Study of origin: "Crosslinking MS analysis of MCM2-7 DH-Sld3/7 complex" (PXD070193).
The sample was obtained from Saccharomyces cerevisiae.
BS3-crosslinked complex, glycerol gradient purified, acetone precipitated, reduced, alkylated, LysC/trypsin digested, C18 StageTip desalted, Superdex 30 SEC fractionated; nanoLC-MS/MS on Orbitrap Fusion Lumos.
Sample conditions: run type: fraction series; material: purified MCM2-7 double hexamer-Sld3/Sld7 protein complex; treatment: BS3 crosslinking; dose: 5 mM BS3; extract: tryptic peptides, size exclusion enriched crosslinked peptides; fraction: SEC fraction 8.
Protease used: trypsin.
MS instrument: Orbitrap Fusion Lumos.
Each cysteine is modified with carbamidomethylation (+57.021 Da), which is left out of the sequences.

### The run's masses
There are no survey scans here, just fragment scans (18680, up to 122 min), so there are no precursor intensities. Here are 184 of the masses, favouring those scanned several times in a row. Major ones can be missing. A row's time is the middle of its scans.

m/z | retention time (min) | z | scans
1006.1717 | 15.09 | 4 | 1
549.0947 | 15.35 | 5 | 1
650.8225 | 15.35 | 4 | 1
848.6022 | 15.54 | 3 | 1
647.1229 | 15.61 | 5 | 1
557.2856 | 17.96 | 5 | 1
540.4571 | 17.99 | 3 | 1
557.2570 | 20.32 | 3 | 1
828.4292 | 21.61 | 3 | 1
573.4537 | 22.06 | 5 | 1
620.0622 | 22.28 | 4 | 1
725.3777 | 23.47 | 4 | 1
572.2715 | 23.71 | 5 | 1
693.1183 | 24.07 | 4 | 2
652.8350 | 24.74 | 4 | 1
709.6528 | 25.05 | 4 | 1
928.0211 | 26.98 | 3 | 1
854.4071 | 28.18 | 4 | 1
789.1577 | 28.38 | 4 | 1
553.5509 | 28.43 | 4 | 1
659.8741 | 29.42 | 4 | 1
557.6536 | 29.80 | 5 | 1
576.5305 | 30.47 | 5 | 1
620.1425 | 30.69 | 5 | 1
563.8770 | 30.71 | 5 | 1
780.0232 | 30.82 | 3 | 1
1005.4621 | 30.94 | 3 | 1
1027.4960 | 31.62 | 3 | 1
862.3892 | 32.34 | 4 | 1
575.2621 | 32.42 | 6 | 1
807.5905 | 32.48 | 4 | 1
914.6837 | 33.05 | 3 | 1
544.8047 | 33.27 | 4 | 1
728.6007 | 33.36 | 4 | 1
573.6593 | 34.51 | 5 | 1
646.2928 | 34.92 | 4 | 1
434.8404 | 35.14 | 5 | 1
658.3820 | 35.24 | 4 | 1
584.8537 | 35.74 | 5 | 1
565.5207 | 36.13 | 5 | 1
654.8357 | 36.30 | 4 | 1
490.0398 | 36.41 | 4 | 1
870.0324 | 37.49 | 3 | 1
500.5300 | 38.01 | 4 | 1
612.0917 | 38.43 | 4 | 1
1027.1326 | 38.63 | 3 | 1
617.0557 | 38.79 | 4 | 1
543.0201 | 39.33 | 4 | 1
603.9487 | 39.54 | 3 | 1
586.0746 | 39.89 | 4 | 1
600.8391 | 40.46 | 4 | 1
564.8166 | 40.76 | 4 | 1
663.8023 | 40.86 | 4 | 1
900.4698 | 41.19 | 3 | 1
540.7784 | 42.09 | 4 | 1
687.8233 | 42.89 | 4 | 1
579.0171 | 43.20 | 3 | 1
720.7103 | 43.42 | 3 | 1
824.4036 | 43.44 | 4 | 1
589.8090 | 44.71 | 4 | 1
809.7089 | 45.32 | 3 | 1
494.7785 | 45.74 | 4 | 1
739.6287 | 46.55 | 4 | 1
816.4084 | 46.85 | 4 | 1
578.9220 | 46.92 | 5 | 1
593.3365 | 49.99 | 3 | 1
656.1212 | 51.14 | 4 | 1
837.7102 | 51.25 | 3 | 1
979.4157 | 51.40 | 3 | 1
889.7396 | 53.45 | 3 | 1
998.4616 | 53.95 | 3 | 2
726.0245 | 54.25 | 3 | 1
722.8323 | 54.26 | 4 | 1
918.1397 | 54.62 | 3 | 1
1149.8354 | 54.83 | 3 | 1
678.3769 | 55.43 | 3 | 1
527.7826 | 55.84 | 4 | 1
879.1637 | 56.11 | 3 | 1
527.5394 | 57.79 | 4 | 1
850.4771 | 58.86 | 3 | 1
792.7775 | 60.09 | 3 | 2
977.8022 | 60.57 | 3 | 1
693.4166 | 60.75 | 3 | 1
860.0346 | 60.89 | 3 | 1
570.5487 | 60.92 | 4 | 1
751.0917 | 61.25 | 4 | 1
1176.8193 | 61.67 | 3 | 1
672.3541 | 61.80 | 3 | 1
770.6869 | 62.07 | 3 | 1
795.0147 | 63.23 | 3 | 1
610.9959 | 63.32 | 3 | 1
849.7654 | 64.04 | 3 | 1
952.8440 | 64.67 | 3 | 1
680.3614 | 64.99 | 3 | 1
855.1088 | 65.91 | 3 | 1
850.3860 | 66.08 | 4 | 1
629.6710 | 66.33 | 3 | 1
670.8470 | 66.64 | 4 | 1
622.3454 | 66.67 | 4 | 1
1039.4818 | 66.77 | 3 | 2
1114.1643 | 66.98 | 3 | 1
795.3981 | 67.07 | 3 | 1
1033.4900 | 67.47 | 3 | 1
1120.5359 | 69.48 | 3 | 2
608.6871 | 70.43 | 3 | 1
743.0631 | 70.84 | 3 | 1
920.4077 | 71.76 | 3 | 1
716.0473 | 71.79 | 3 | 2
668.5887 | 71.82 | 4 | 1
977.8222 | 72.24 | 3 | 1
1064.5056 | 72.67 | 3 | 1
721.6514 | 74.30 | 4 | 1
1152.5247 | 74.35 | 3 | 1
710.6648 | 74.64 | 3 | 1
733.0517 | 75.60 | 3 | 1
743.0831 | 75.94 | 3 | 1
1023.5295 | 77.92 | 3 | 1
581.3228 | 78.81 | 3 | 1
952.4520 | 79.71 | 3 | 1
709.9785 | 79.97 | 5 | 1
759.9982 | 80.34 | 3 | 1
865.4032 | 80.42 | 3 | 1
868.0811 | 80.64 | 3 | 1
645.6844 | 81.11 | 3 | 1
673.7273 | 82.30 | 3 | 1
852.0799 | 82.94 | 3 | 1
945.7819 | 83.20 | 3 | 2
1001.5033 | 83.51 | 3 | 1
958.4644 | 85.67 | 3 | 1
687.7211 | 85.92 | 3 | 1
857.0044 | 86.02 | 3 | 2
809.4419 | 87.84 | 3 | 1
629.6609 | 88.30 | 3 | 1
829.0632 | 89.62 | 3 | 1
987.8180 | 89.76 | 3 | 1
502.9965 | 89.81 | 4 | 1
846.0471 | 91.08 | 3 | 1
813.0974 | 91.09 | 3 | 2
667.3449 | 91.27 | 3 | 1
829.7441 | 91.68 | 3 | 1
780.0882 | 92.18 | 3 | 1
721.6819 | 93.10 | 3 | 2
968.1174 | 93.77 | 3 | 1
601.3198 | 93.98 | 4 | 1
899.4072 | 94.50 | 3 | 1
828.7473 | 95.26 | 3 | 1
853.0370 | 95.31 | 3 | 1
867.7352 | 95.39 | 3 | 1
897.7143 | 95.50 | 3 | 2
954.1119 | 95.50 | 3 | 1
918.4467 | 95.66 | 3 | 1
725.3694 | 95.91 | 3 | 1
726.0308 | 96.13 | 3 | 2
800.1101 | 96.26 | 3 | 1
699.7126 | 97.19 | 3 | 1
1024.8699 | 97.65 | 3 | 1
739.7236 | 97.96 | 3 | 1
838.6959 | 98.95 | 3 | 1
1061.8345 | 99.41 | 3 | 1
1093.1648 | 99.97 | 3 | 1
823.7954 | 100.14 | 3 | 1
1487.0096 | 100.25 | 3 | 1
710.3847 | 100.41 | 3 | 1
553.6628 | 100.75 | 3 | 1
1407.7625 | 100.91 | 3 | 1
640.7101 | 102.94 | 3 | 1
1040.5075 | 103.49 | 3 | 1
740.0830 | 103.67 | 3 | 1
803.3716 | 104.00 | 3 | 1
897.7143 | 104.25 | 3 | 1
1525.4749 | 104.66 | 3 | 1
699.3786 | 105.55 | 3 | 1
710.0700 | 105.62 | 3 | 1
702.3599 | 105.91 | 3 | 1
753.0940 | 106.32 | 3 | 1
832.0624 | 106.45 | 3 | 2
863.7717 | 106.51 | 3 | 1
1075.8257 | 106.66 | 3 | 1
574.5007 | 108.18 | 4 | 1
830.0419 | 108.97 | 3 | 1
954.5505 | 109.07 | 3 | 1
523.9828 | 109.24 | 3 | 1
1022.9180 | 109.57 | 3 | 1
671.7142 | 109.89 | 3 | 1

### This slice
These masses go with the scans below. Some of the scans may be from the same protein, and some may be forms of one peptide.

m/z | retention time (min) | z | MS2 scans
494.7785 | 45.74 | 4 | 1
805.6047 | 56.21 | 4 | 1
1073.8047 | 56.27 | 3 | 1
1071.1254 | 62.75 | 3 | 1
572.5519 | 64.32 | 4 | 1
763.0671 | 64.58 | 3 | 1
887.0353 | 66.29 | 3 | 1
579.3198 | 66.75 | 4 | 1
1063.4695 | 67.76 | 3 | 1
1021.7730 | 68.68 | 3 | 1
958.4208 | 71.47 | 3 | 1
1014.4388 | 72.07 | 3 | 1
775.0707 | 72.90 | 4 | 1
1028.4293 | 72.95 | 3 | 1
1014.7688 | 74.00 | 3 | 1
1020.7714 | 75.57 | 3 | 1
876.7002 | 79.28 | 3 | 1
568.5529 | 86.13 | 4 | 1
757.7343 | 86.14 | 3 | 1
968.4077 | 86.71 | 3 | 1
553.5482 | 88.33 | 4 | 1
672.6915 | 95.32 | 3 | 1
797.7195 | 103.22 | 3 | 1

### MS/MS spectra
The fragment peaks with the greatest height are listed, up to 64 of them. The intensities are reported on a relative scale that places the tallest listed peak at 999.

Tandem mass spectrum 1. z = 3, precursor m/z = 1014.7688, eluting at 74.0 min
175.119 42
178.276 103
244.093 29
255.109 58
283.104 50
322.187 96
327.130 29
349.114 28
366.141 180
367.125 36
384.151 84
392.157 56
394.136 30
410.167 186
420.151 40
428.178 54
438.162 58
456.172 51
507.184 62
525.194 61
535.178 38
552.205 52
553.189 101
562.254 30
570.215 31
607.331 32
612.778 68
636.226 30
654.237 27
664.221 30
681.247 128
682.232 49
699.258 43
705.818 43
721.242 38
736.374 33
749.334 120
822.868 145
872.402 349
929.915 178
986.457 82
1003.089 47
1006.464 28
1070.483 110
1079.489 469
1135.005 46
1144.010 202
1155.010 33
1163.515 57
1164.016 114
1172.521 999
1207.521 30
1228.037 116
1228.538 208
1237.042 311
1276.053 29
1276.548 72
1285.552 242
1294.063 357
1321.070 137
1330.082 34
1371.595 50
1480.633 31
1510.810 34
Proposed peptides:
* EGNTAN[Ammonia-loss]EGEEGLDVFSWTEEEEREFR | very low
Protein: DNA replication licensing factor MCM2 (MCM2, P29469), if the peptide is right
Fragment assignments: y1 at 175.119 | b3-H2O at 283.104 | y2 at 322.187 | b4-H2O at 384.151 | b5-NH3 at 456.172 | b6-H2O at 552.205 | b6-NH3 at 553.189 | y8^2+ at 562.254 | b6 at 570.215 | y4 at 607.331 | y9^2+ at 612.778 | b7-H2O at 681.247 | b7-NH3 at 682.232 | b7 at 699.258 | y10^2+ at 705.818 | y5 at 736.374 | y11^2+ at 749.334 | y12^2+ at 822.868 | y13^2+ at 872.402 | y14^2+ at 929.915 | y15^2+ at 986.457 | y16-NH3^2+ at 1006.464 | y17-H2O^2+ at 1070.483 | y17^2+ at 1079.489 | y18-H2O^2+ at 1135.005 | y18^2+ at 1144.010 | y19-H2O^2+ at 1163.515 | y19-NH3^2+ at 1164.016 | y19^2+ at 1172.521 | y9-NH3 at 1207.521 | y20-H2O^2+ at 1228.037 | y20-NH3^2+ at 1228.538 | y20^2+ at 1237.042 | y21-H2O^2+ at 1276.548 | y21^2+ at 1285.552 | y22^2+ at 1321.070 | y23^2+ at 1371.595 | y11-NH3 at 1480.633

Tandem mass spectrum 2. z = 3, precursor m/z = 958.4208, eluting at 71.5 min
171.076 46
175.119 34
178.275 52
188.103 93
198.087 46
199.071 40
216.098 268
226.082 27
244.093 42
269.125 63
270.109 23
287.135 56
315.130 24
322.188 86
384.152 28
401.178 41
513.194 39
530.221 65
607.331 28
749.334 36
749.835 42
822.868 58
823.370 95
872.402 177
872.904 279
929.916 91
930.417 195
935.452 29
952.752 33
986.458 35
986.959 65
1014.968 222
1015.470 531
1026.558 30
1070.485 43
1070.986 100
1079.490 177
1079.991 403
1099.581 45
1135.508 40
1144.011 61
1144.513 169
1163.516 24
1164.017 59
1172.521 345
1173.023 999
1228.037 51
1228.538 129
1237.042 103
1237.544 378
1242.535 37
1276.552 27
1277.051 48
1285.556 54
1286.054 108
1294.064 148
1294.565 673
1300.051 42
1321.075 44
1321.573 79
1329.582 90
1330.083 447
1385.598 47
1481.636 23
Proposed peptides:
* NTANEGEEGLDVFSWTEEEEREFR | very high
Protein: DNA replication licensing factor MCM2 (MCM2, P29469)
Fragment assignments: y1 at 175.119 | a2 at 188.103 | b2-H2O at 198.087 | b2-NH3 at 199.071 | b2 at 216.098 | b3-H2O at 269.125 | b3-NH3 at 270.109 | b3 at 287.135 | int. ANE at 315.130 | y2 at 322.188 | b4-NH3 at 384.152 | b4 at 401.178 | b5-NH3 at 513.194 | b5 at 530.221 | y4 at 607.331 | y11^2+ at 749.334 | y11^2+ isotope at 749.835 | y12^2+ at 822.868 | y12^2+ isotope at 823.370 | y13^2+ at 872.402 | y13^2+ isotope at 872.904 | y14^2+ at 929.916 | y14^2+ isotope at 930.417 | prec-NH3^3+ at 952.752 | y15^2+ at 986.458 | y15^2+ isotope at 986.959 | y16^2+ at 1014.968 | y16^2+ isotope at 1015.470 | y17-H2O^2+ at 1070.485 | y17-NH3^2+ at 1070.986 | y17^2+ at 1079.490 | y17^2+ isotope at 1079.991 | y18-NH3^2+ at 1135.508 | y18^2+ at 1144.011 | y19-H2O^2+ at 1163.516 | y19-NH3^2+ at 1164.017 | y19^2+ at 1172.521 | y20-H2O^2+ at 1228.037 | y20-NH3^2+ at 1228.538 | y20^2+ at 1237.042 | y21-NH3^2+ at 1285.556 | y21-NH3^2+ isotope at 1286.054 | y21^2+ at 1294.064 | y22-NH3^2+ at 1321.075 | y22-NH3^2+ isotope at 1321.573 | y22^2+ at 1329.582

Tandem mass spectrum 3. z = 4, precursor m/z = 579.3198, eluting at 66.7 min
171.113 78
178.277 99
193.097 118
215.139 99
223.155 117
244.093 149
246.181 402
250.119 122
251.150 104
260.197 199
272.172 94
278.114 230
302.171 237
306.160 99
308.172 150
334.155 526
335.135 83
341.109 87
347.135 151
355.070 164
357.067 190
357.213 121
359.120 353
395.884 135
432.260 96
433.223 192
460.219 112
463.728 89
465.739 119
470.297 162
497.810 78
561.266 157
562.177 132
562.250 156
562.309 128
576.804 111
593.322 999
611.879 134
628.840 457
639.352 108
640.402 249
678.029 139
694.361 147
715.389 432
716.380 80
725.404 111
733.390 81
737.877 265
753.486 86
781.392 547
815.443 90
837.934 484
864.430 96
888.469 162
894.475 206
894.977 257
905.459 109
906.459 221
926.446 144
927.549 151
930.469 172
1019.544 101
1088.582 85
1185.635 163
Proposed peptides:
* GIIDKIISSMAPSIYGHRDIK | very high
Protein: DNA replication licensing factor MCM2 (MCM2, P29469)
Fragment assignments: b2 at 171.113 | y2 at 260.197 | y3-H2O at 357.213 | y10^3+ at 395.884 | int. IIDK at 470.297 | y10^2+ at 593.322 | y11^2+ at 628.840 | y17^3+ at 639.352 | b6 at 640.402 | y12^2+ at 694.361 | y19^3+ at 715.389 | y6 at 725.404 | y13^2+ at 737.877 | b7 at 753.486 | y14^2+ at 781.392 | y15^2+ at 837.934 | y7 at 888.469 | y16^2+ at 894.475 | y16^2+ isotope at 894.977 | b9 at 927.549 | y9 at 1088.582 | y10 at 1185.635

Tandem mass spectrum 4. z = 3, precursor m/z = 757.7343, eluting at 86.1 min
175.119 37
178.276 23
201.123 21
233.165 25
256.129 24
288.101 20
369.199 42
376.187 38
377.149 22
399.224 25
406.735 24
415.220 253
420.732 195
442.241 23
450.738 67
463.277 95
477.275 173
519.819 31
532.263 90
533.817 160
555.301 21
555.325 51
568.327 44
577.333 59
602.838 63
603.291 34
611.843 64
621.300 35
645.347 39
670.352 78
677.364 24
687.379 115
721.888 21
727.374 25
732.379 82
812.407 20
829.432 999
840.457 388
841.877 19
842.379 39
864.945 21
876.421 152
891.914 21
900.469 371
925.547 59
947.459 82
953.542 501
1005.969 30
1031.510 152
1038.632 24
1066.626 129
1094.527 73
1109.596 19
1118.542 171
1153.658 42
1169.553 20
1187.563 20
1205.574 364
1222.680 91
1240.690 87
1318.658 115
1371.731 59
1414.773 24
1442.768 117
Proposed peptides:
* DRGIIDK[Acetyl]IISSMAPSIYGHR | high
Protein: DNA replication licensing factor MCM2 (MCM2, P29469)
Fragment assignments: y1 at 175.119 | int. IS at 201.123 | int. APS at 256.129 | y3 at 369.199 | int. SSMA at 377.149 | int. IDK[Acetyl] at 399.224 | y7^2+ at 415.220 | b7^2+ at 420.732 | b4 at 442.241 | y8^2+ at 450.738 | b8^2+ at 477.275 | y4 at 532.263 | b9^2+ at 533.817 | b5 at 555.325 | b10-H2O^2+ at 568.327 | b10^2+ at 577.333 | y11^2+ at 603.291 | b11-H2O^2+ at 611.843 | y5 at 645.347 | b6 at 670.352 | b12-H2O^2+ at 677.364 | b13^2+ at 721.888 | y6 at 732.379 | y7-NH3 at 812.407 | y7 at 829.432 | b7 at 840.457 | y8 at 900.469 | a8 at 925.547 | b8 at 953.542 | y9 at 1031.510 | a9 at 1038.632 | b9 at 1066.626 | y10 at 1118.542 | b10 at 1153.658 | y11-H2O at 1187.563 | y11 at 1205.574 | b11-H2O at 1222.680 | b11 at 1240.690 | y12 at 1318.658 | b12 at 1371.731 | a13 at 1414.773 | b13 at 1442.768

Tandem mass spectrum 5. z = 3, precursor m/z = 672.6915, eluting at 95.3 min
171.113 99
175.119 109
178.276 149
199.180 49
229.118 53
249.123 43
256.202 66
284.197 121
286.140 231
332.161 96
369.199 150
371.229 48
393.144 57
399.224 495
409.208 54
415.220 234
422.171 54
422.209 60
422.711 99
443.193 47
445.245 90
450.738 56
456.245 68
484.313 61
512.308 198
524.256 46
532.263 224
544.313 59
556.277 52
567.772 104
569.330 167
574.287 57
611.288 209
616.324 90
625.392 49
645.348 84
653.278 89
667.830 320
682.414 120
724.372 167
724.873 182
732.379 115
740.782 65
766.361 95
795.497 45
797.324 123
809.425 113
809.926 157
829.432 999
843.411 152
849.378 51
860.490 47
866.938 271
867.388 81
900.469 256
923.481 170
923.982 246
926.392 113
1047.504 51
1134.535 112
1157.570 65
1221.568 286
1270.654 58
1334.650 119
Compared with scan 4, the neutral mass is about 255.13 Da lighter. Shared peaks include scan 4's y3, y4, y5, y6, y7, y7^2+, y8 and y8^2+.
Proposed peptides:
* GIIDK[Acetyl]IISSM[Oxidation]APSIYGHR | high
Protein: DNA replication licensing factor MCM2 (MCM2, P29469)
Fragment assignments: b2 at 171.113 | y1 at 175.119 | int. ID at 229.118 | a3 at 256.202 | b3 at 284.197 | int. DK[Acetyl] at 286.140 | y3 at 369.199 | a4 at 371.229 | int. SSM[Oxidation]A at 393.144 | b4 at 399.224 | y7^2+ at 415.220 | y8^2+ at 450.738 | int. K[Acetyl]IIS at 484.313 | int. IIDK[Acetyl] at 512.308 | y9^2+ at 524.256 | y4 at 532.263 | y10^2+ at 567.772 | b5 at 569.330 | y11^2+ at 611.288 | y5 at 645.348 | y12^2+ at 667.830 | b6 at 682.414 | y13^2+ at 724.372 | y13^2+ isotope at 724.873 | y6 at 732.379 | b7 at 795.497 | y14^2+ at 809.425 | y14^2+ isotope at 809.926 | y7 at 829.432 | y15^2+ at 866.938 | y8 at 900.469 | y16^2+ at 923.481 | y16^2+ isotope at 923.982 | y9 at 1047.504 | y10 at 1134.535 | y11-CH4SO at 1157.570 | y11 at 1221.568 | y12-CH4SO at 1270.654 | y12 at 1334.650

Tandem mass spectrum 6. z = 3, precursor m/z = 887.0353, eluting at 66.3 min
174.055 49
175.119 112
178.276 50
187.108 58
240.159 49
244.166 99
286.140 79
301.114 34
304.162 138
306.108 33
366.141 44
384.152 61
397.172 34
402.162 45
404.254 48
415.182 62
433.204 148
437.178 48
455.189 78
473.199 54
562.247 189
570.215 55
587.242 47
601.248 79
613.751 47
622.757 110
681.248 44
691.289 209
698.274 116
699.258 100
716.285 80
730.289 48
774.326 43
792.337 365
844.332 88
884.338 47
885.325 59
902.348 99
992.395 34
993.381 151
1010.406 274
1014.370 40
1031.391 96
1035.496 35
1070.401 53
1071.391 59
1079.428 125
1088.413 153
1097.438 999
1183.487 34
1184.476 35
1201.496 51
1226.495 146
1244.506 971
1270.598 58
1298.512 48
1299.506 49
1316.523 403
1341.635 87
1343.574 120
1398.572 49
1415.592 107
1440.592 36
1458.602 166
Proposed peptides:
* EGNTANEGEEGLDVFSW[Dioxidation]TEEEER | high
Protein: DNA replication licensing factor MCM2 (MCM2, P29469)
Fragment assignments: y1 at 175.119 | int. GLD at 286.140 | b3 at 301.114 | y2 at 304.162 | int. SW[Dioxidation] at 306.108 | b4-H2O at 384.152 | b4 at 402.162 | int. EGLD at 415.182 | y3 at 433.204 | b5-H2O at 455.189 | b5 at 473.199 | y4 at 562.247 | b6-NH3 at 570.215 | b6 at 587.242 | y9-H2O^2+ at 613.751 | y9^2+ at 622.757 | y5 at 691.289 | b7-H2O at 698.274 | b7-NH3 at 699.258 | b7 at 716.285 | y6-H2O at 774.326 | y6 at 792.337 | b9-H2O at 884.338 | b9-NH3 at 885.325 | b9 at 902.348 | y7-H2O at 992.395 | y7-NH3 at 993.381 | y7 at 1010.406 | b10-NH3 at 1014.370 | b10 at 1031.391 | b11-H2O at 1070.401 | b11-NH3 at 1071.391 | y8-H2O at 1079.428 | b11 at 1088.413 | y8 at 1097.438 | b12-H2O at 1183.487 | b12-NH3 at 1184.476 | b12 at 1201.496 | y9-H2O at 1226.495 | y9 at 1244.506 | b13-H2O at 1298.512 | b13-NH3 at 1299.506 | b13 at 1316.523 | y10 at 1343.574 | b14-NH3 at 1398.572 | b14 at 1415.592 | y11-H2O at 1440.592 | y11 at 1458.602

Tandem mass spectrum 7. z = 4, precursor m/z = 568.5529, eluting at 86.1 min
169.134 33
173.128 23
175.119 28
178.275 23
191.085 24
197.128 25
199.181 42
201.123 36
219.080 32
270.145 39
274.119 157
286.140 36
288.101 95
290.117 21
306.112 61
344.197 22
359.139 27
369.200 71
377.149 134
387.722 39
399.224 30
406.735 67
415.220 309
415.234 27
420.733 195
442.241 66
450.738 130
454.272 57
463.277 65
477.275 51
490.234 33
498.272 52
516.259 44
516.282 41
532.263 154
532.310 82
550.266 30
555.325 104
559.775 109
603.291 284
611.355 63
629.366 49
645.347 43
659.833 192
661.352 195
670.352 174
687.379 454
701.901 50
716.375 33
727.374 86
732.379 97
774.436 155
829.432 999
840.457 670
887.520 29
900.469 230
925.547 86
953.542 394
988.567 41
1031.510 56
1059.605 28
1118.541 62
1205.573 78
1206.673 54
Same neutral mass as scan 4, in a different charge state and at about the same time. Shared peaks include that scan's y7, y7^2+, y8, y8^2+, y9, y10, y11 and y11^2+.
Proposed peptides:
* DRGIIDK[Acetyl]IISSMAPSIYGHR | high
Protein: DNA replication licensing factor MCM2 (MCM2, P29469)
Fragment assignments: int. IS-CO at 173.128 | y1 at 175.119 | int. SM-CO at 191.085 | int. IS at 201.123 | int. SM at 219.080 | int. DK[Acetyl] at 286.140 | int. SSM-H2O at 288.101 | int. SMA at 290.117 | int. SSM at 306.112 | y3 at 369.200 | int. SSMA at 377.149 | int. IDK[Acetyl] at 399.224 | y7^2+ at 415.220 | b7^2+ at 420.733 | b4 at 442.241 | y8^2+ at 450.738 | b8^2+ at 477.275 | y9^2+ at 516.259 | y4 at 532.263 | b5 at 555.325 | y10^2+ at 559.775 | y11^2+ at 603.291 | y5 at 645.347 | y12^2+ at 659.833 | b6 at 670.352 | y13^2+ at 716.375 | y6 at 732.379 | y7 at 829.432 | b7 at 840.457 | y8 at 900.469 | a8 at 925.547 | b8 at 953.542 | y9 at 1031.510 | y10 at 1118.541 | y11 at 1205.573

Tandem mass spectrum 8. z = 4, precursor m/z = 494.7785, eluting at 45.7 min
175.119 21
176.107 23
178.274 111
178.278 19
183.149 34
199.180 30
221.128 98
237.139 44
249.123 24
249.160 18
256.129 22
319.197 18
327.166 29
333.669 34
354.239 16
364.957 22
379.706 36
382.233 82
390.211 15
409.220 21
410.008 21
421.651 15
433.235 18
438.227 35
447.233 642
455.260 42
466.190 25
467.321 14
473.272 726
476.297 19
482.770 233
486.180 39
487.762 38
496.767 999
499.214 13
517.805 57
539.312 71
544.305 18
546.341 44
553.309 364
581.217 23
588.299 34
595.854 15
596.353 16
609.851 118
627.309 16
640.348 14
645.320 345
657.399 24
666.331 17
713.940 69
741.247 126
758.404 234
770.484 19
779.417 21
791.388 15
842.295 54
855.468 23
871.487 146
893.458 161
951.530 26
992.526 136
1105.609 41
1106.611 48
Proposed peptides:
* HSIRGDINVLLLGDPGTAK | very high
Protein: DNA replication licensing factor MCM2 (MCM2, P29469)
Fragment assignments: y5^2+ at 237.139 | int. PGT at 256.129 | y3 at 319.197 | int. PGTA at 327.166 | b6^2+ at 333.669 | y8^2+ at 379.706 | b7^2+ at 390.211 | b8-H2O^2+ at 438.227 | b8^2+ at 447.233 | y5-H2O at 455.260 | y5 at 473.272 | b9-H2O^2+ at 487.762 | b9^2+ at 496.767 | b10-H2O^2+ at 544.305 | b10^2+ at 553.309 | y6 at 588.299 | b11^2+ at 609.851 | y7-H2O at 627.309 | y7 at 645.320 | b6 at 666.331 | y8 at 758.404 | b7 at 779.417 | y9 at 871.487 | b8 at 893.458 | b9 at 992.526 | b10 at 1105.609 | b10 isotope at 1106.611

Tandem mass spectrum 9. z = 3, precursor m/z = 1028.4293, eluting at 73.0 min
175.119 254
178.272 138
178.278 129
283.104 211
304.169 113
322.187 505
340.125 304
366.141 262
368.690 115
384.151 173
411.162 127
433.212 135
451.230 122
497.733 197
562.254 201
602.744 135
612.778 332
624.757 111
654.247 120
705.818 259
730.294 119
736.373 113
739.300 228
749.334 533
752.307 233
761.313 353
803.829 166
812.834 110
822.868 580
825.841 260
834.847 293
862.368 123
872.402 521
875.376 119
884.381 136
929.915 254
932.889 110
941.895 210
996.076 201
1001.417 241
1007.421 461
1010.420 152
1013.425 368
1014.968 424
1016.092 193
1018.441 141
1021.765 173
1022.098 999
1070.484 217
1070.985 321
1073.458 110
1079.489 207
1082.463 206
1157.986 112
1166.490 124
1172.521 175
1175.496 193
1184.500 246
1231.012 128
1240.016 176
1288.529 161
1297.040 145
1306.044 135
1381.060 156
Proposed peptides: not identified

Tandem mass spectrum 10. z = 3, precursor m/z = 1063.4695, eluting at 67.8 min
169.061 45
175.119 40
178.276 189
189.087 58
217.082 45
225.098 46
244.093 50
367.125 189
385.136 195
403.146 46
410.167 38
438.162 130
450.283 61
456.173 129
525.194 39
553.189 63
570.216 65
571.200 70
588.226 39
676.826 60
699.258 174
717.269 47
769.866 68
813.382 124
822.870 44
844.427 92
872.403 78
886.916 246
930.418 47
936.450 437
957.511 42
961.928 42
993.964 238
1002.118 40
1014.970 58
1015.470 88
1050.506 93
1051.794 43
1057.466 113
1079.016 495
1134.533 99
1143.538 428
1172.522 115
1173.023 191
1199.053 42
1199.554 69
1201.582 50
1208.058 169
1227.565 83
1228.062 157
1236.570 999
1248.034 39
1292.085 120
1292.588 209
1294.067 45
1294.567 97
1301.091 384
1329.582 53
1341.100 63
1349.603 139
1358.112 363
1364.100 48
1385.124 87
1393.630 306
Proposed peptides:
* EGN[Deamidated]TANEGEEGLDVFSWTEEEEREFRK | high
Protein: DNA replication licensing factor MCM2 (MCM2, P29469)
Fragment assignments: b2-H2O at 169.061 | int. N[Deamidated]T-CO at 189.087 | int. N[Deamidated]T at 217.082 | int. NE at 244.093 | b4-H2O at 385.136 | b4 at 403.146 | y3 at 450.283 | b5-H2O at 456.173 | b6-H2O at 570.216 | b6-NH3 at 571.200 | b6 at 588.226 | y10^2+ at 676.826 | b7-H2O at 699.258 | b7 at 717.269 | y11^2+ at 769.866 | y12^2+ at 813.382 | y13^2+ at 886.916 | y14^2+ at 936.450 | y15^2+ at 993.964 | y16^2+ at 1050.506 | prec-H2O^3+ at 1057.466 | y17^2+ at 1079.016 | y18-H2O^2+ at 1134.533 | y18^2+ at 1143.538 | y19-H2O^2+ at 1199.053 | y19-NH3^2+ at 1199.554 | y19^2+ at 1208.058 | y20-H2O^2+ at 1227.565 | y20-NH3^2+ at 1228.062 | y20^2+ at 1236.570 | y21-H2O^2+ at 1292.085 | y21-NH3^2+ at 1292.588 | y21^2+ at 1301.091 | y22-NH3^2+ at 1349.603 | y22^2+ at 1358.112 | y23-NH3^2+ at 1385.124 | y23^2+ at 1393.630

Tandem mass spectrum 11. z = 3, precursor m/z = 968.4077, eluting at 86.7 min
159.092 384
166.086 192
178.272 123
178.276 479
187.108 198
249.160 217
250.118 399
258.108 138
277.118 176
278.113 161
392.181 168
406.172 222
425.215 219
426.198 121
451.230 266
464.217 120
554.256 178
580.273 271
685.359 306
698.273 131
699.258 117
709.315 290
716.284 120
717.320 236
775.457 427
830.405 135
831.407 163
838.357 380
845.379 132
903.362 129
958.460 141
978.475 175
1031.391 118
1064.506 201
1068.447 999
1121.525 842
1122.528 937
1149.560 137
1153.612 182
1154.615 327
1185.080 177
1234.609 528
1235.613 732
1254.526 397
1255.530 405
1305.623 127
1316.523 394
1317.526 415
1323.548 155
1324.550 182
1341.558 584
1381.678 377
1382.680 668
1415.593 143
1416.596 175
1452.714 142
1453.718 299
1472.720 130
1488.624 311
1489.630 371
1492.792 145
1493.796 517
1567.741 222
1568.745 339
Relative to scan 6, this peptide measures about 244.12 Da heavier. The peaks in common include scan 6's b7, b10, b13 and b14. Shifted by that mass: that scan's y7 to 1254.526 (y9 here), y8 to 1341.558 (y10 here), y9 to 1488.624 (y11 here).
Proposed peptides:
* EGNTANEGEEGLDVFSWTEEEEREF | very high
Protein: DNA replication licensing factor MCM2 (MCM2, P29469)
Fragment assignments: imm W at 159.092 | y1 at 166.086 | y2-H2O at 277.118 | y3 at 451.230 | y4 at 580.273 | b7-H2O at 698.273 | b7-NH3 at 699.258 | y5 at 709.315 | b7 at 716.284 | y6 at 838.357 | b10 at 1031.391 | y8 at 1068.447 | y9 at 1254.526 | y9 isotope at 1255.530 | b13 at 1316.523 | b13 isotope at 1317.526 | y10-H2O at 1323.548 | y10-H2O isotope at 1324.550 | y10 at 1341.558 | b14 at 1415.593 | b14 isotope at 1416.596 | y11 at 1488.624 | y11 isotope at 1489.630

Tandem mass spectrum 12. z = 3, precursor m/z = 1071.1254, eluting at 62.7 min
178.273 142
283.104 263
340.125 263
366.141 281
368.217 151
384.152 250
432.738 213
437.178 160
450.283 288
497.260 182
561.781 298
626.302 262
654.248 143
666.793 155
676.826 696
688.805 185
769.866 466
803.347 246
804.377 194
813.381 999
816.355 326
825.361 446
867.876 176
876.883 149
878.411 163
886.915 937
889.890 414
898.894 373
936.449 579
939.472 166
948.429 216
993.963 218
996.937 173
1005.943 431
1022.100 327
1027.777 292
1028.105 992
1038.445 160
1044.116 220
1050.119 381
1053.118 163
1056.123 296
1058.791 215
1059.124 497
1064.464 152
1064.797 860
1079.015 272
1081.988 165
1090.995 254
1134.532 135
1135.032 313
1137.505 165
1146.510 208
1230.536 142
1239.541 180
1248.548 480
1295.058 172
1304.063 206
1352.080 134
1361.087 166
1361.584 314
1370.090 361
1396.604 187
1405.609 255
Proposed peptides: none found

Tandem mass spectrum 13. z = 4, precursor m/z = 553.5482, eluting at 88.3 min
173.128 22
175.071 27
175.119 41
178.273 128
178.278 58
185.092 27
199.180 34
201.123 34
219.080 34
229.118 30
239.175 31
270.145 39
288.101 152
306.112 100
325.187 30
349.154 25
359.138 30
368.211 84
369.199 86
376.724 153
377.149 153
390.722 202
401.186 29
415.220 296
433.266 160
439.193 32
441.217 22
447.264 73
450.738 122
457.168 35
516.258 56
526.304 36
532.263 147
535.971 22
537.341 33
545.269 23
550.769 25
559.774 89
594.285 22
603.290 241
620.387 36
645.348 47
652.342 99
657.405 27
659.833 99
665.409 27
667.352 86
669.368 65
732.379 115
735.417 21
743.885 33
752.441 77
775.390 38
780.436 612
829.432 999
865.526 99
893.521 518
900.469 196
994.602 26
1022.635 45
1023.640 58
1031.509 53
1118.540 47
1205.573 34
Proposed peptides:
* D[Dehydrated]RGIIDKIISSMAPSIYGHR | low
* DRGIID[Dehydrated]KIISSMAPSIYGHR | low
Positional isomers that this scan does not fully resolve.
Protein: DNA replication licensing factor MCM2 (MCM2, P29469)
Fragment assignments under the best match: int. IS-CO at 173.128 | int. SS at 175.071 | y1 at 175.119 | int. PS at 185.092 | int. IS at 201.123 | int. SM at 219.080 | int. ID at 229.118 | int. SSM-H2O at 288.101 | int. SSM at 306.112 | y3 at 369.199 | int. SSMA at 377.149 | b7^2+ at 390.722 | y7^2+ at 415.220 | b8^2+ at 447.264 | y8^2+ at 450.738 | y9^2+ at 516.258 | y4 at 532.263 | y10-H2O^2+ at 550.769 | y10^2+ at 559.774 | y11-H2O^2+ at 594.285 | y11^2+ at 603.290 | y5 at 645.348 | b6 at 652.342 | y12^2+ at 659.833 | y6 at 732.379 | a7 at 752.441 | b7 at 780.436 | y7 at 829.432 | a8 at 865.526 | b8 at 893.521 | y8 at 900.469 | y9 at 1031.509 | y10 at 1118.540 | y11 at 1205.573

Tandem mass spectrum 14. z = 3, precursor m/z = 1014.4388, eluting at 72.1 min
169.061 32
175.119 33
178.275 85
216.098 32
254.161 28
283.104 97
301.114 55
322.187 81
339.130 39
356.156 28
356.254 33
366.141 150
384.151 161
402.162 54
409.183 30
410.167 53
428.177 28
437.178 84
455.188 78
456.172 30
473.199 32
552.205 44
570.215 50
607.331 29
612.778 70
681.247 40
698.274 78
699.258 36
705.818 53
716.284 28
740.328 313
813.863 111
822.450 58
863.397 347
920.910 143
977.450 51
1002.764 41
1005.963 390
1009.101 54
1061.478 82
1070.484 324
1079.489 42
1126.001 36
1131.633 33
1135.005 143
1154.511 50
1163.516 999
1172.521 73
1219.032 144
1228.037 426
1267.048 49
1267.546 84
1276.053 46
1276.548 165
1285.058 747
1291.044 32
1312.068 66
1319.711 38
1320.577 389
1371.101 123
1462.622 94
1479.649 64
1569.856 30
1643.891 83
Relative to scan 2, this peptide measures about 168.05 Da heavier. The peaks in common include that scan's y1, y2 and y4. Shifted by that mass, divided by the ion's charge: that scan's y15^2+ to 1070.484 (y17^2+ here), y17^2+ to 1163.516 (y19^2+ here), y18^2+ to 1228.037 (y20^2+ here).
Proposed peptides:
* EGNTANEGEEGLDVFS[Dehydrated]WTEEEEREFR | high
Protein: DNA replication licensing factor MCM2 (MCM2, P29469)
Fragment assignments: b2-H2O at 169.061 | y1 at 175.119 | int. NT at 216.098 | b3-H2O at 283.104 | b3 at 301.114 | y2 at 322.187 | b4-H2O at 384.151 | b4 at 402.162 | b5-H2O at 455.188 | b5-NH3 at 456.172 | b5 at 473.199 | b6-NH3 at 570.215 | y4 at 607.331 | y9^2+ at 612.778 | b7-H2O at 698.274 | b7-NH3 at 699.258 | y10^2+ at 705.818 | b7 at 716.284 | y11^2+ at 740.328 | y12^2+ at 813.863 | y13^2+ at 863.397 | y14^2+ at 920.910 | y15^2+ at 977.450 | y16^2+ at 1005.963 | y17-H2O^2+ at 1061.478 | y17^2+ at 1070.484 | y18-H2O^2+ at 1126.001 | y18^2+ at 1135.005 | y19-H2O^2+ at 1154.511 | y19^2+ at 1163.516 | y20-H2O^2+ at 1219.032 | y20^2+ at 1228.037 | y21-H2O^2+ at 1276.053 | y21-NH3^2+ at 1276.548 | y21^2+ at 1285.058 | y22-NH3^2+ at 1312.068 | y22^2+ at 1320.577 | y23^2+ at 1371.101 | y11-NH3 at 1462.622 | y11 at 1479.649

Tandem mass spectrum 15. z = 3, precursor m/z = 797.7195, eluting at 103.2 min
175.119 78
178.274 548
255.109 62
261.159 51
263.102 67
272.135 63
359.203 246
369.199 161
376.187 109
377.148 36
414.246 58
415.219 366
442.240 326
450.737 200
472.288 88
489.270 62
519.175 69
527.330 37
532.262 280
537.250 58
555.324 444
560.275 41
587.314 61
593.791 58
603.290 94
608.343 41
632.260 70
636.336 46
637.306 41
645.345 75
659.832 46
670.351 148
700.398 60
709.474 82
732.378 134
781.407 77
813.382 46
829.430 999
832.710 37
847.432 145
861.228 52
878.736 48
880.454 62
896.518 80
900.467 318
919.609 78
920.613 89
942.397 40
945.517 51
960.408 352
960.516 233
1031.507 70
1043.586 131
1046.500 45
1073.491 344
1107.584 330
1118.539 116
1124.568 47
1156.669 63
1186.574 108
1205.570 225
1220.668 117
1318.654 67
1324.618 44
Proposed peptides:
* DRGIIDKIIS[Phospho]S[Phospho]MAPSIYGHR isolated at M+2 | high
Protein: DNA replication licensing factor MCM2 (MCM2, P29469)
Fragment assignments: y1 at 175.119 | b2-NH3 at 255.109 | b2 at 272.135 | y3 at 369.199 | a4 at 414.246 | y7^2+ at 415.219 | b4 at 442.240 | y8^2+ at 450.737 | a5 at 527.330 | y4 at 532.262 | b5 at 555.324 | y5 at 645.345 | b6 at 670.351 | y6 at 732.378 | y7 at 829.430 | y8 at 900.467 | y9 at 1031.507

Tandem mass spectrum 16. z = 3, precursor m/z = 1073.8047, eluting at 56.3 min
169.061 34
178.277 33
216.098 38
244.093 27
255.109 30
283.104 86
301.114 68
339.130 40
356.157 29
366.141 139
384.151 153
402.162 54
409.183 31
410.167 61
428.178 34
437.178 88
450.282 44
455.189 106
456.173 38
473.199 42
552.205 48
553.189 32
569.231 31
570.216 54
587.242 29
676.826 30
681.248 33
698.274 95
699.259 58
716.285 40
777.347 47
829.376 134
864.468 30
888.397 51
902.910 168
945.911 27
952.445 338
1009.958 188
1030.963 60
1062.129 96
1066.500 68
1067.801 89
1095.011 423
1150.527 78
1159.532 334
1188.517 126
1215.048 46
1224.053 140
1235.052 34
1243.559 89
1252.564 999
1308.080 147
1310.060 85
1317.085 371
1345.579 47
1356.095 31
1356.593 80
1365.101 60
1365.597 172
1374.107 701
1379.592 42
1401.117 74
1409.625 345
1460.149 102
Relative to scan 6, this peptide measures about 560.31 Da heavier. Shared peaks include scan 6's b3, b4, b5, b6 and b7. Moved by the same mass, divided by the ion's charge: scan 6's y2 to 864.468 (y6 here), y9^2+ to 902.910 (y13^2+ here).
Proposed peptides:
* EGNTANEGEEGLDVFSW[Dioxidation]TEEEEREFRK | high
Protein: DNA replication licensing factor MCM2 (MCM2, P29469)
Fragment assignments: b2-H2O at 169.061 | int. NT at 216.098 | int. NE at 244.093 | b3-H2O at 283.104 | b3 at 301.114 | b4-H2O at 384.151 | b4 at 402.162 | y3 at 450.282 | b5-H2O at 455.189 | b5-NH3 at 456.173 | b5 at 473.199 | b6-H2O at 569.231 | b6-NH3 at 570.216 | b6 at 587.242 | y10^2+ at 676.826 | b7-H2O at 698.274 | b7-NH3 at 699.259 | b7 at 716.285 | y11-NH3^2+ at 777.347 | y12^2+ at 829.376 | y6 at 864.468 | y13^2+ at 902.910 | y14^2+ at 952.445 | y15^2+ at 1009.958 | y16^2+ at 1066.500 | prec-H2O^3+ at 1067.801 | y17^2+ at 1095.011 | y18-H2O^2+ at 1150.527 | y18^2+ at 1159.532 | y19-H2O^2+ at 1215.048 | y19^2+ at 1224.053 | y20-H2O^2+ at 1243.559 | y20^2+ at 1252.564 | y21-H2O^2+ at 1308.080 | y21^2+ at 1317.085 | y22-H2O^2+ at 1365.101 | y22-NH3^2+ at 1365.597 | y22^2+ at 1374.107 | y23-NH3^2+ at 1401.117 | y23^2+ at 1409.625 | y24^2+ at 1460.149

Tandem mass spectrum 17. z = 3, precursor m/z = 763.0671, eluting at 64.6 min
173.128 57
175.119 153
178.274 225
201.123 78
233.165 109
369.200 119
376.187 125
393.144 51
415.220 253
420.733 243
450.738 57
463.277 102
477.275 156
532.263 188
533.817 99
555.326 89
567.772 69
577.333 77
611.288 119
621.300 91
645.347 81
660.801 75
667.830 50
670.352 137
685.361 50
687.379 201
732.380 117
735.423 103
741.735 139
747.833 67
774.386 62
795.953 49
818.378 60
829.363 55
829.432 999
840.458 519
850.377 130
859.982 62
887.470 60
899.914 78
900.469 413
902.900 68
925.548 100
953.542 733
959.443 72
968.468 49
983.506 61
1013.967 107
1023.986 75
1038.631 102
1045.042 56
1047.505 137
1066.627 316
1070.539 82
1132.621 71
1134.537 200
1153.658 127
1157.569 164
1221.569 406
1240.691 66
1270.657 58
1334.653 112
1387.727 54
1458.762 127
Relative to scan 7, this peptide measures about 16.00 Da heavier. Recurring here: that scan's y3, y4, y5, y6, y7, y7^2+, y8 and y8^2+. Moved by the same mass, divided by the ion's charge: that scan's y9 to 1047.505, y10 to 1134.537, y10^2+ to 567.772, y11 to 1221.569, y11^2+ to 611.288.
Proposed peptides:
* DRGIIDK[Acetyl]IISSM[Oxidation]APSIYGHR | high
Protein: DNA replication licensing factor MCM2 (MCM2, P29469)
Fragment assignments: int. IS-CO at 173.128 | y1 at 175.119 | int. IS at 201.123 | y3 at 369.200 | int. SSM[Oxidation]A at 393.144 | y7^2+ at 415.220 | b7^2+ at 420.733 | y8^2+ at 450.738 | b8^2+ at 477.275 | y4 at 532.263 | b9^2+ at 533.817 | b5 at 555.326 | y10^2+ at 567.772 | b10^2+ at 577.333 | y11^2+ at 611.288 | y5 at 645.347 | y12^2+ at 667.830 | b6 at 670.352 | b12-H2O^2+ at 685.361 | y6 at 732.380 | prec-CH4SO^3+ at 741.735 | y7 at 829.432 | b7 at 840.458 | y8 at 900.469 | a8 at 925.548 | b8 at 953.542 | y9-CH4SO at 983.506 | a9 at 1038.631 | y9 at 1047.505 | b9 at 1066.627 | y10-CH4SO at 1070.539 | y10 at 1134.537 | b10 at 1153.658 | y11-CH4SO at 1157.569 | y11 at 1221.569 | b11 at 1240.691 | y12-CH4SO at 1270.657 | y12 at 1334.653 | b12 at 1387.727 | b13 at 1458.762

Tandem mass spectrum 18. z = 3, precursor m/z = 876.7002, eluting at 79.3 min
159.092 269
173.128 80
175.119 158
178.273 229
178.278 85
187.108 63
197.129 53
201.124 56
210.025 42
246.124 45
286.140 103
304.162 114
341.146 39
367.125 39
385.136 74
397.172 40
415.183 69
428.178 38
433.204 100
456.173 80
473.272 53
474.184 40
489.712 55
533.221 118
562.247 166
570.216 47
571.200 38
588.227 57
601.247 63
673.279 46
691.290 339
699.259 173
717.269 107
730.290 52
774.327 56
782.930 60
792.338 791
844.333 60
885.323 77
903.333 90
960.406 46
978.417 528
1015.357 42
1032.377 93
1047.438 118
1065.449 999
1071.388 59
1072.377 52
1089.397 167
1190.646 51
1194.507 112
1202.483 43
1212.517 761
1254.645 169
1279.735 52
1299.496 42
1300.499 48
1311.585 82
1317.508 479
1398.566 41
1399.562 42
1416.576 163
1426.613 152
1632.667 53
Compared with scan 10, the neutral mass is about 560.31 Da lighter. Recurring here: that scan's b6 and b7. Moved by the same mass, divided by the ion's charge: that scan's y11^2+ to 489.712 (y7^2+ here).
Proposed peptides:
* EGN[Deamidated]TANEGEEGLDVFSWTEEEER | high
Protein: DNA replication licensing factor MCM2 (MCM2, P29469)
Fragment assignments: imm W at 159.092 | y1 at 175.119 | int. GLD at 286.140 | y2 at 304.162 | b4-H2O at 385.136 | int. EGLD at 415.183 | y3 at 433.204 | b5-H2O at 456.173 | b5 at 474.184 | y7^2+ at 489.712 | y4 at 562.247 | b6-H2O at 570.216 | b6-NH3 at 571.200 | b6 at 588.227 | y5-H2O at 673.279 | y5 at 691.290 | b7-H2O at 699.259 | b7 at 717.269 | y6-H2O at 774.327 | y6 at 792.338 | b9-H2O at 885.323 | b9 at 903.333 | y7-H2O at 960.406 | y7 at 978.417 | b10-NH3 at 1015.357 | b10 at 1032.377 | y8-H2O at 1047.438 | y8 at 1065.449 | b11-H2O at 1071.388 | b11-NH3 at 1072.377 | b11 at 1089.397 | y9-H2O at 1194.507 | b12 at 1202.483 | y9 at 1212.517 | b13-H2O at 1299.496 | b13-H2O isotope at 1300.499 | y10 at 1311.585 | b13 at 1317.508 | b14-H2O at 1398.566 | b14-NH3 at 1399.562 | b14 at 1416.576 | y11 at 1426.613 | b16-H2O at 1632.667

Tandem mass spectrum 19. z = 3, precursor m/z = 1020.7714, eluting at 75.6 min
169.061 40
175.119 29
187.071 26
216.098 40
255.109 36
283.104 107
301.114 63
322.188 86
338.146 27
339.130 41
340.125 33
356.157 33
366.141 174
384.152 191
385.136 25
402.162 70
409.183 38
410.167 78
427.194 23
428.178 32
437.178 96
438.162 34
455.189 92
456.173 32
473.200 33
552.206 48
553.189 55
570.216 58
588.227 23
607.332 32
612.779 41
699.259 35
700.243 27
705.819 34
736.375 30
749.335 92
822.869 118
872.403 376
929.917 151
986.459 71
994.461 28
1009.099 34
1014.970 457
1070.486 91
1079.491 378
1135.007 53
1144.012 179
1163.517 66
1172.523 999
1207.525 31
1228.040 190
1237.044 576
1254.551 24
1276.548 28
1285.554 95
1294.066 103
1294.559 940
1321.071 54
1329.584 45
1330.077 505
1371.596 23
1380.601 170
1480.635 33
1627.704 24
Against scan 10, this peptide measures about 128.09 Da lighter. Recurring here: scan 10's b6. Shifted by that mass, divided by the ion's charge: that scan's y3 to 322.188 (y2 here), y10^2+ to 612.779 (y9^2+ here), y11^2+ to 705.819 (y10^2+ here), y12^2+ to 749.335 (y11^2+ here), y13^2+ to 822.869 (y12^2+ here).
Proposed peptides:
* EGNTAN[Deamidated]EGEEGLDVFSWTEEEEREFR | very high
Protein: DNA replication licensing factor MCM2 (MCM2, P29469)
Fragment assignments: b2-H2O at 169.061 | y1 at 175.119 | b2 at 187.071 | int. NT at 216.098 | b3-H2O at 283.104 | b3 at 301.114 | y2 at 322.188 | b4-H2O at 384.152 | b4-NH3 at 385.136 | b4 at 402.162 | b5-H2O at 455.189 | b5-NH3 at 456.173 | b5 at 473.200 | b6-H2O at 570.216 | b6 at 588.227 | y4 at 607.332 | y9^2+ at 612.779 | b7-H2O at 699.259 | b7-NH3 at 700.243 | y10^2+ at 705.819 | y5 at 736.375 | y11^2+ at 749.335 | y12^2+ at 822.869 | y13^2+ at 872.403 | y14^2+ at 929.917 | y15^2+ at 986.459 | y7 at 994.461 | y16^2+ at 1014.970 | y17-H2O^2+ at 1070.486 | y17^2+ at 1079.491 | y18-H2O^2+ at 1135.007 | y18^2+ at 1144.012 | y19-H2O^2+ at 1163.517 | y19^2+ at 1172.523 | y9-NH3 at 1207.525 | y20-H2O^2+ at 1228.040 | y20^2+ at 1237.044 | y21-H2O^2+ at 1285.554 | y21^2+ at 1294.559 | y22-H2O^2+ at 1321.071 | y22^2+ at 1330.077 | y23-H2O^2+ at 1371.596 | y23^2+ at 1380.601 | y11-NH3 at 1480.635 | y12-NH3 at 1627.704

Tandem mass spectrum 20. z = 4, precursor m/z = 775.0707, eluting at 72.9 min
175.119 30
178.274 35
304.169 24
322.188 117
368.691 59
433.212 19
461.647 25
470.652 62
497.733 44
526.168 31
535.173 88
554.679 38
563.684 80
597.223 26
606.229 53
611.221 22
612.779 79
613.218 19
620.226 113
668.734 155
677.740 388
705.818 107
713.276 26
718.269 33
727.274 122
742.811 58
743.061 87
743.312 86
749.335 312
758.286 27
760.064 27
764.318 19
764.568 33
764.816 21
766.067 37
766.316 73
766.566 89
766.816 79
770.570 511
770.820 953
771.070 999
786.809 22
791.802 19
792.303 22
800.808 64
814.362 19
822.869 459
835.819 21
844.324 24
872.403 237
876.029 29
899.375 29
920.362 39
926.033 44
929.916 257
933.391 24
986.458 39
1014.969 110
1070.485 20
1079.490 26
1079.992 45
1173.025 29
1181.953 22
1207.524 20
Compared with scan 19, this peptide measures about 36.96 Da heavier. The peaks in common include scan 19's y10^2+, y11^2+, y12^2+, y13^2+, y14^2+, y15^2+, y16^2+ and y17^2+.
Proposed peptides:
* EGNTANEGEEGLDVFSWTEEEEREFR, carrying a calcium ion in place of two protons (+37.947 Da) at an undetermined site | high
Protein: DNA replication licensing factor MCM2 (MCM2, P29469)
Fragment assignments: y1 at 175.119 | y4^2+ at 304.169 | y2 at 322.188 | y5^2+ at 368.691 | y6^2+ at 433.212 | y7^2+ at 497.733 | y9^2+ at 612.779 | y10^2+ at 705.818 | y25^4+ at 742.811 | y25^4+ isotope at 743.061 | y25^4+ 2nd isotope at 743.312 | y11^2+ at 749.335 | prec-H2O^4+ at 770.570 | prec-NH3^4+ at 770.820 | prec-NH3^4+ isotope at 771.070 | y12-NH3^2+ at 814.362 | y12^2+ at 822.869 | y13^2+ at 872.403 | y22^3+ at 899.375 | y14^2+ at 929.916 | y15^2+ at 986.458 | y16^2+ at 1014.969 | y17-H2O^2+ at 1070.485 | y17^2+ at 1079.490 | y17^2+ isotope at 1079.992 | y9-NH3 at 1207.524

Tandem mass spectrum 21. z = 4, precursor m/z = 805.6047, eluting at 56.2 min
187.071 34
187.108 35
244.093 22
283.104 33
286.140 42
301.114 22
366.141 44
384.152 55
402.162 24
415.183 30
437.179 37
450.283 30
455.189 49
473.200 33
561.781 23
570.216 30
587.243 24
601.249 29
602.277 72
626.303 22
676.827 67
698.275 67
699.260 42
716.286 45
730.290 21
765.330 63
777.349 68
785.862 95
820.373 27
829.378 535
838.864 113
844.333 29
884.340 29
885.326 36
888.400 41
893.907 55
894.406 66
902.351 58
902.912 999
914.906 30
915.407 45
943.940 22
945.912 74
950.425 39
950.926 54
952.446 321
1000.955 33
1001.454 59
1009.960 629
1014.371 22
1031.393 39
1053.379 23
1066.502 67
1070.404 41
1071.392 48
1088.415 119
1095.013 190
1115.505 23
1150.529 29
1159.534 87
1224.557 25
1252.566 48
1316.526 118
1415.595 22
Same neutral mass as scan 16, at another charge and at about the same time. Shared peaks include that scan's y12^2+, y13^2+, y14^2+, y15^2+, y16^2+, y17^2+, y18^2+ and y20^2+.
Proposed peptides:
* EGNTANEGEEGLDVFSW[Dioxidation]TEEEEREFRK | high
Protein: DNA replication licensing factor MCM2 (MCM2, P29469)
Fragment assignments: b2 at 187.071 | int. NE at 244.093 | b3-H2O at 283.104 | int. GLD at 286.140 | b3 at 301.114 | b4-H2O at 384.152 | b4 at 402.162 | int. EGLD at 415.183 | y3 at 450.283 | b5-H2O at 455.189 | b5 at 473.200 | y8^2+ at 561.781 | b6-NH3 at 570.216 | b6 at 587.243 | y13^3+ at 602.277 | y9^2+ at 626.303 | y10^2+ at 676.827 | b7-H2O at 698.275 | b7-NH3 at 699.260 | b7 at 716.286 | y11-NH3^2+ at 777.349 | y11^2+ at 785.862 | y12-H2O^2+ at 820.373 | y12^2+ at 829.378 | b9-H2O at 884.340 | b9-NH3 at 885.326 | y13-H2O^2+ at 893.907 | y13-NH3^2+ at 894.406 | b9 at 902.351 | y13^2+ at 902.912 | y14-NH3^2+ at 943.940 | y14^2+ at 952.446 | y15-H2O^2+ at 1000.955 | y15-NH3^2+ at 1001.454 | y15^2+ at 1009.960 | b10-NH3 at 1014.371 | b10 at 1031.393 | y16^2+ at 1066.502 | b11-H2O at 1070.404 | b11-NH3 at 1071.392 | b11 at 1088.415 | y17^2+ at 1095.013 | y18-H2O^2+ at 1150.529 | y18^2+ at 1159.534 | y20^2+ at 1252.566 | b13 at 1316.526 | b14 at 1415.595

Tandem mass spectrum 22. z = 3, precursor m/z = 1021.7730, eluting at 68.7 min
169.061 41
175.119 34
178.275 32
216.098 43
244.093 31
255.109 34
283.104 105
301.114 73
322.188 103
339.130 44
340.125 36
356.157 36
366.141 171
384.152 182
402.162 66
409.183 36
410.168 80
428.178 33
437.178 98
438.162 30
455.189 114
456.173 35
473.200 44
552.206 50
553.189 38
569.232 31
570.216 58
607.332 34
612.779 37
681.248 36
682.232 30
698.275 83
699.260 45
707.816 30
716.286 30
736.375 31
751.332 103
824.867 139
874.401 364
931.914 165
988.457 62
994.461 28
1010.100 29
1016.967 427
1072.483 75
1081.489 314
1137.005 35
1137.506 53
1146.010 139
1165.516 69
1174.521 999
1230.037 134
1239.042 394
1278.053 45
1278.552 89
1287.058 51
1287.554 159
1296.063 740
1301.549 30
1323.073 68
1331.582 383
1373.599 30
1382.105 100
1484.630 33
Compared with scan 19, the neutral mass is about 3.00 Da heavier. The peaks in common include scan 19's b4, b5, y1, y2, y4, y5, y7 and y9^2+. Shifted by that mass, divided by the ion's charge: that scan's y21^2+ to 1296.063, y22^2+ to 1331.582, y23^2+ to 1382.105.
Proposed peptides:
* EGNTANEGEEGLDVFSW[Trp->Kynurenin]TEEEEREFR | high
Protein: DNA replication licensing factor MCM2 (MCM2, P29469)
Fragment assignments: b2-H2O at 169.061 | y1 at 175.119 | int. NT at 216.098 | int. NE at 244.093 | b3-H2O at 283.104 | b3 at 301.114 | y2 at 322.188 | b4-H2O at 384.152 | b4 at 402.162 | b5-H2O at 455.189 | b5-NH3 at 456.173 | b5 at 473.200 | b6-H2O at 569.232 | b6-NH3 at 570.216 | y4 at 607.332 | y9^2+ at 612.779 | b7-H2O at 698.275 | b7-NH3 at 699.260 | y10^2+ at 707.816 | b7 at 716.286 | y5 at 736.375 | y11^2+ at 751.332 | y12^2+ at 824.867 | y13^2+ at 874.401 | y14^2+ at 931.914 | y15^2+ at 988.457 | y7 at 994.461 | y16^2+ at 1016.967 | y17-H2O^2+ at 1072.483 | y17^2+ at 1081.489 | y18-H2O^2+ at 1137.005 | y18-NH3^2+ at 1137.506 | y18^2+ at 1146.010 | y19-H2O^2+ at 1165.516 | y19^2+ at 1174.521 | y20-H2O^2+ at 1230.037 | y20^2+ at 1239.042 | y21-H2O^2+ at 1287.058 | y21-NH3^2+ at 1287.554 | y21^2+ at 1296.063 | y22-NH3^2+ at 1323.073 | y22^2+ at 1331.582 | y23-NH3^2+ at 1373.599 | y23^2+ at 1382.105 | y11-NH3 at 1484.630

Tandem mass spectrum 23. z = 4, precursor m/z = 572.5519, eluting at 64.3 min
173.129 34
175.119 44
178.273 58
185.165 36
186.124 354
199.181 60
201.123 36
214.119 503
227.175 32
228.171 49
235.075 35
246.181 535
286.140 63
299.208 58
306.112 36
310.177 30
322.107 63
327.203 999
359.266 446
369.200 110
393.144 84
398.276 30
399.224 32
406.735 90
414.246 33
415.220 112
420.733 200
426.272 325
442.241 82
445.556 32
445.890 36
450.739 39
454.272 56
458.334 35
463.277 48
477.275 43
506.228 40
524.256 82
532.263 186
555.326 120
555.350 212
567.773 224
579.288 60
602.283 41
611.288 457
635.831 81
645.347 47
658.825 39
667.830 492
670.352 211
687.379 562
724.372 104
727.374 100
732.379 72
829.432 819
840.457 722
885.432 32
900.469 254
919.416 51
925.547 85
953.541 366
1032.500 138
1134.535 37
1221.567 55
Same neutral mass as scan 17, at another charge and at about the same time. Shared peaks include scan 17's y7^2+, y8, y8^2+, y10, y10^2+, y11, y11^2+ and y12^2+.
Proposed peptides:
* DRGIIDK[Acetyl]IISSM[Oxidation]APSIYGHR | high
Protein: DNA replication licensing factor MCM2 (MCM2, P29469)
Fragment assignments: int. IS-CO at 173.129 | y1 at 175.119 | int. II-CO at 199.181 | int. IS at 201.123 | int. II at 227.175 | int. SM[Oxidation] at 235.075 | int. DK[Acetyl] at 286.140 | int. SM[Oxidation]A at 306.112 | int. SSM[Oxidation] at 322.107 | y3 at 369.200 | int. SSM[Oxidation]A at 393.144 | int. IDK[Acetyl] at 399.224 | a4 at 414.246 | y7^2+ at 415.220 | b7^2+ at 420.733 | b4 at 442.241 | y12^3+ at 445.556 | y12^3+ isotope at 445.890 | y8^2+ at 450.739 | b8^2+ at 477.275 | y9^2+ at 524.256 | y4 at 532.263 | b5 at 555.326 | y10^2+ at 567.773 | y11-CH4SO^2+ at 579.288 | y11-H2O^2+ at 602.283 | y11^2+ at 611.288 | y12-CH4SO^2+ at 635.831 | y5 at 645.347 | y12-H2O^2+ at 658.825 | y12^2+ at 667.830 | b6 at 670.352 | y13^2+ at 724.372 | y6 at 732.379 | y7 at 829.432 | b7 at 840.457 | y8 at 900.469 | a8 at 925.547 | b8 at 953.541 | y10 at 1134.535 | y11 at 1221.567

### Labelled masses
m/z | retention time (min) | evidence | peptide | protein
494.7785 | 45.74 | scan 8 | HSIRGDINVLLLGDPGTAK | MCM2
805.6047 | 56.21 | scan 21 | EGNTANEGEEGLDVFSW[Dioxidation]TEEEEREFRK | MCM2
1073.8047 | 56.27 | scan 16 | EGNTANEGEEGLDVFSW[Dioxidation]TEEEEREFRK | MCM2
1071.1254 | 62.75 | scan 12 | no label | -
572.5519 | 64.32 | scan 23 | DRGIIDK[Acetyl]IISSM[Oxidation]APSIYGHR | MCM2
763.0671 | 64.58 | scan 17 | DRGIIDK[Acetyl]IISSM[Oxidation]APSIYGHR | MCM2
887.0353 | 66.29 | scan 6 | EGNTANEGEEGLDVFSW[Dioxidation]TEEEER | MCM2
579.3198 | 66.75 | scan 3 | GIIDKIISSMAPSIYGHRDIK | MCM2
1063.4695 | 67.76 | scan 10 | EGN[Deamidated]TANEGEEGLDVFSWTEEEEREFRK | MCM2
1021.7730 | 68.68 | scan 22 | EGNTANEGEEGLDVFSW[Trp->Kynurenin]TEEEEREFR | MCM2
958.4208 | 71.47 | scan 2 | NTANEGEEGLDVFSWTEEEEREFR | MCM2
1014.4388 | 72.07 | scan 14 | EGNTANEGEEGLDVFS[Dehydrated]WTEEEEREFR | MCM2
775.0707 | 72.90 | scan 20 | EGNTANEGEEGLDVFSWTEEEEREFR, carrying a calcium ion in place of two protons (+37.947 Da) at an undetermined site | MCM2
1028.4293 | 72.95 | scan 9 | no label | -
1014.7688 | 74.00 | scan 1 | EGNTAN[Ammonia-loss]EGEEGLDVFSWTEEEEREFR (only a guess) | MCM2, if the peptide is right
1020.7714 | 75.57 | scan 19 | EGNTAN[Deamidated]EGEEGLDVFSWTEEEEREFR | MCM2
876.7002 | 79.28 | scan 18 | EGN[Deamidated]TANEGEEGLDVFSWTEEEER | MCM2
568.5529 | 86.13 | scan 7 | DRGIIDK[Acetyl]IISSMAPSIYGHR | MCM2
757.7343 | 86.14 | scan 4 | DRGIIDK[Acetyl]IISSMAPSIYGHR | MCM2
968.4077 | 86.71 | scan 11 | EGNTANEGEEGLDVFSWTEEEEREF | MCM2
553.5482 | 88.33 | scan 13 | D[Dehydrated]RGIIDKIISSMAPSIYGHR (site uncertain) | MCM2
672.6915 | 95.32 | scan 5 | GIIDK[Acetyl]IISSM[Oxidation]APSIYGHR | MCM2
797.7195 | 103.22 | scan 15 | DRGIIDKIIS[Phospho]S[Phospho]MAPSIYGHR isolated at M+2 | MCM2

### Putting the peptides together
- Scans 2, 3, 4, 5, 6, 7, 8, 10, 11, 13, 14, 15, 16, 17, 18, 19, 20, 21, 22 and 23: 9 peptides of DNA replication licensing factor MCM2 (MCM2, P29469). These scans cover residues 460-486, 490-512 and 531-549 of its 868 residues. Scan 1 may belong here too.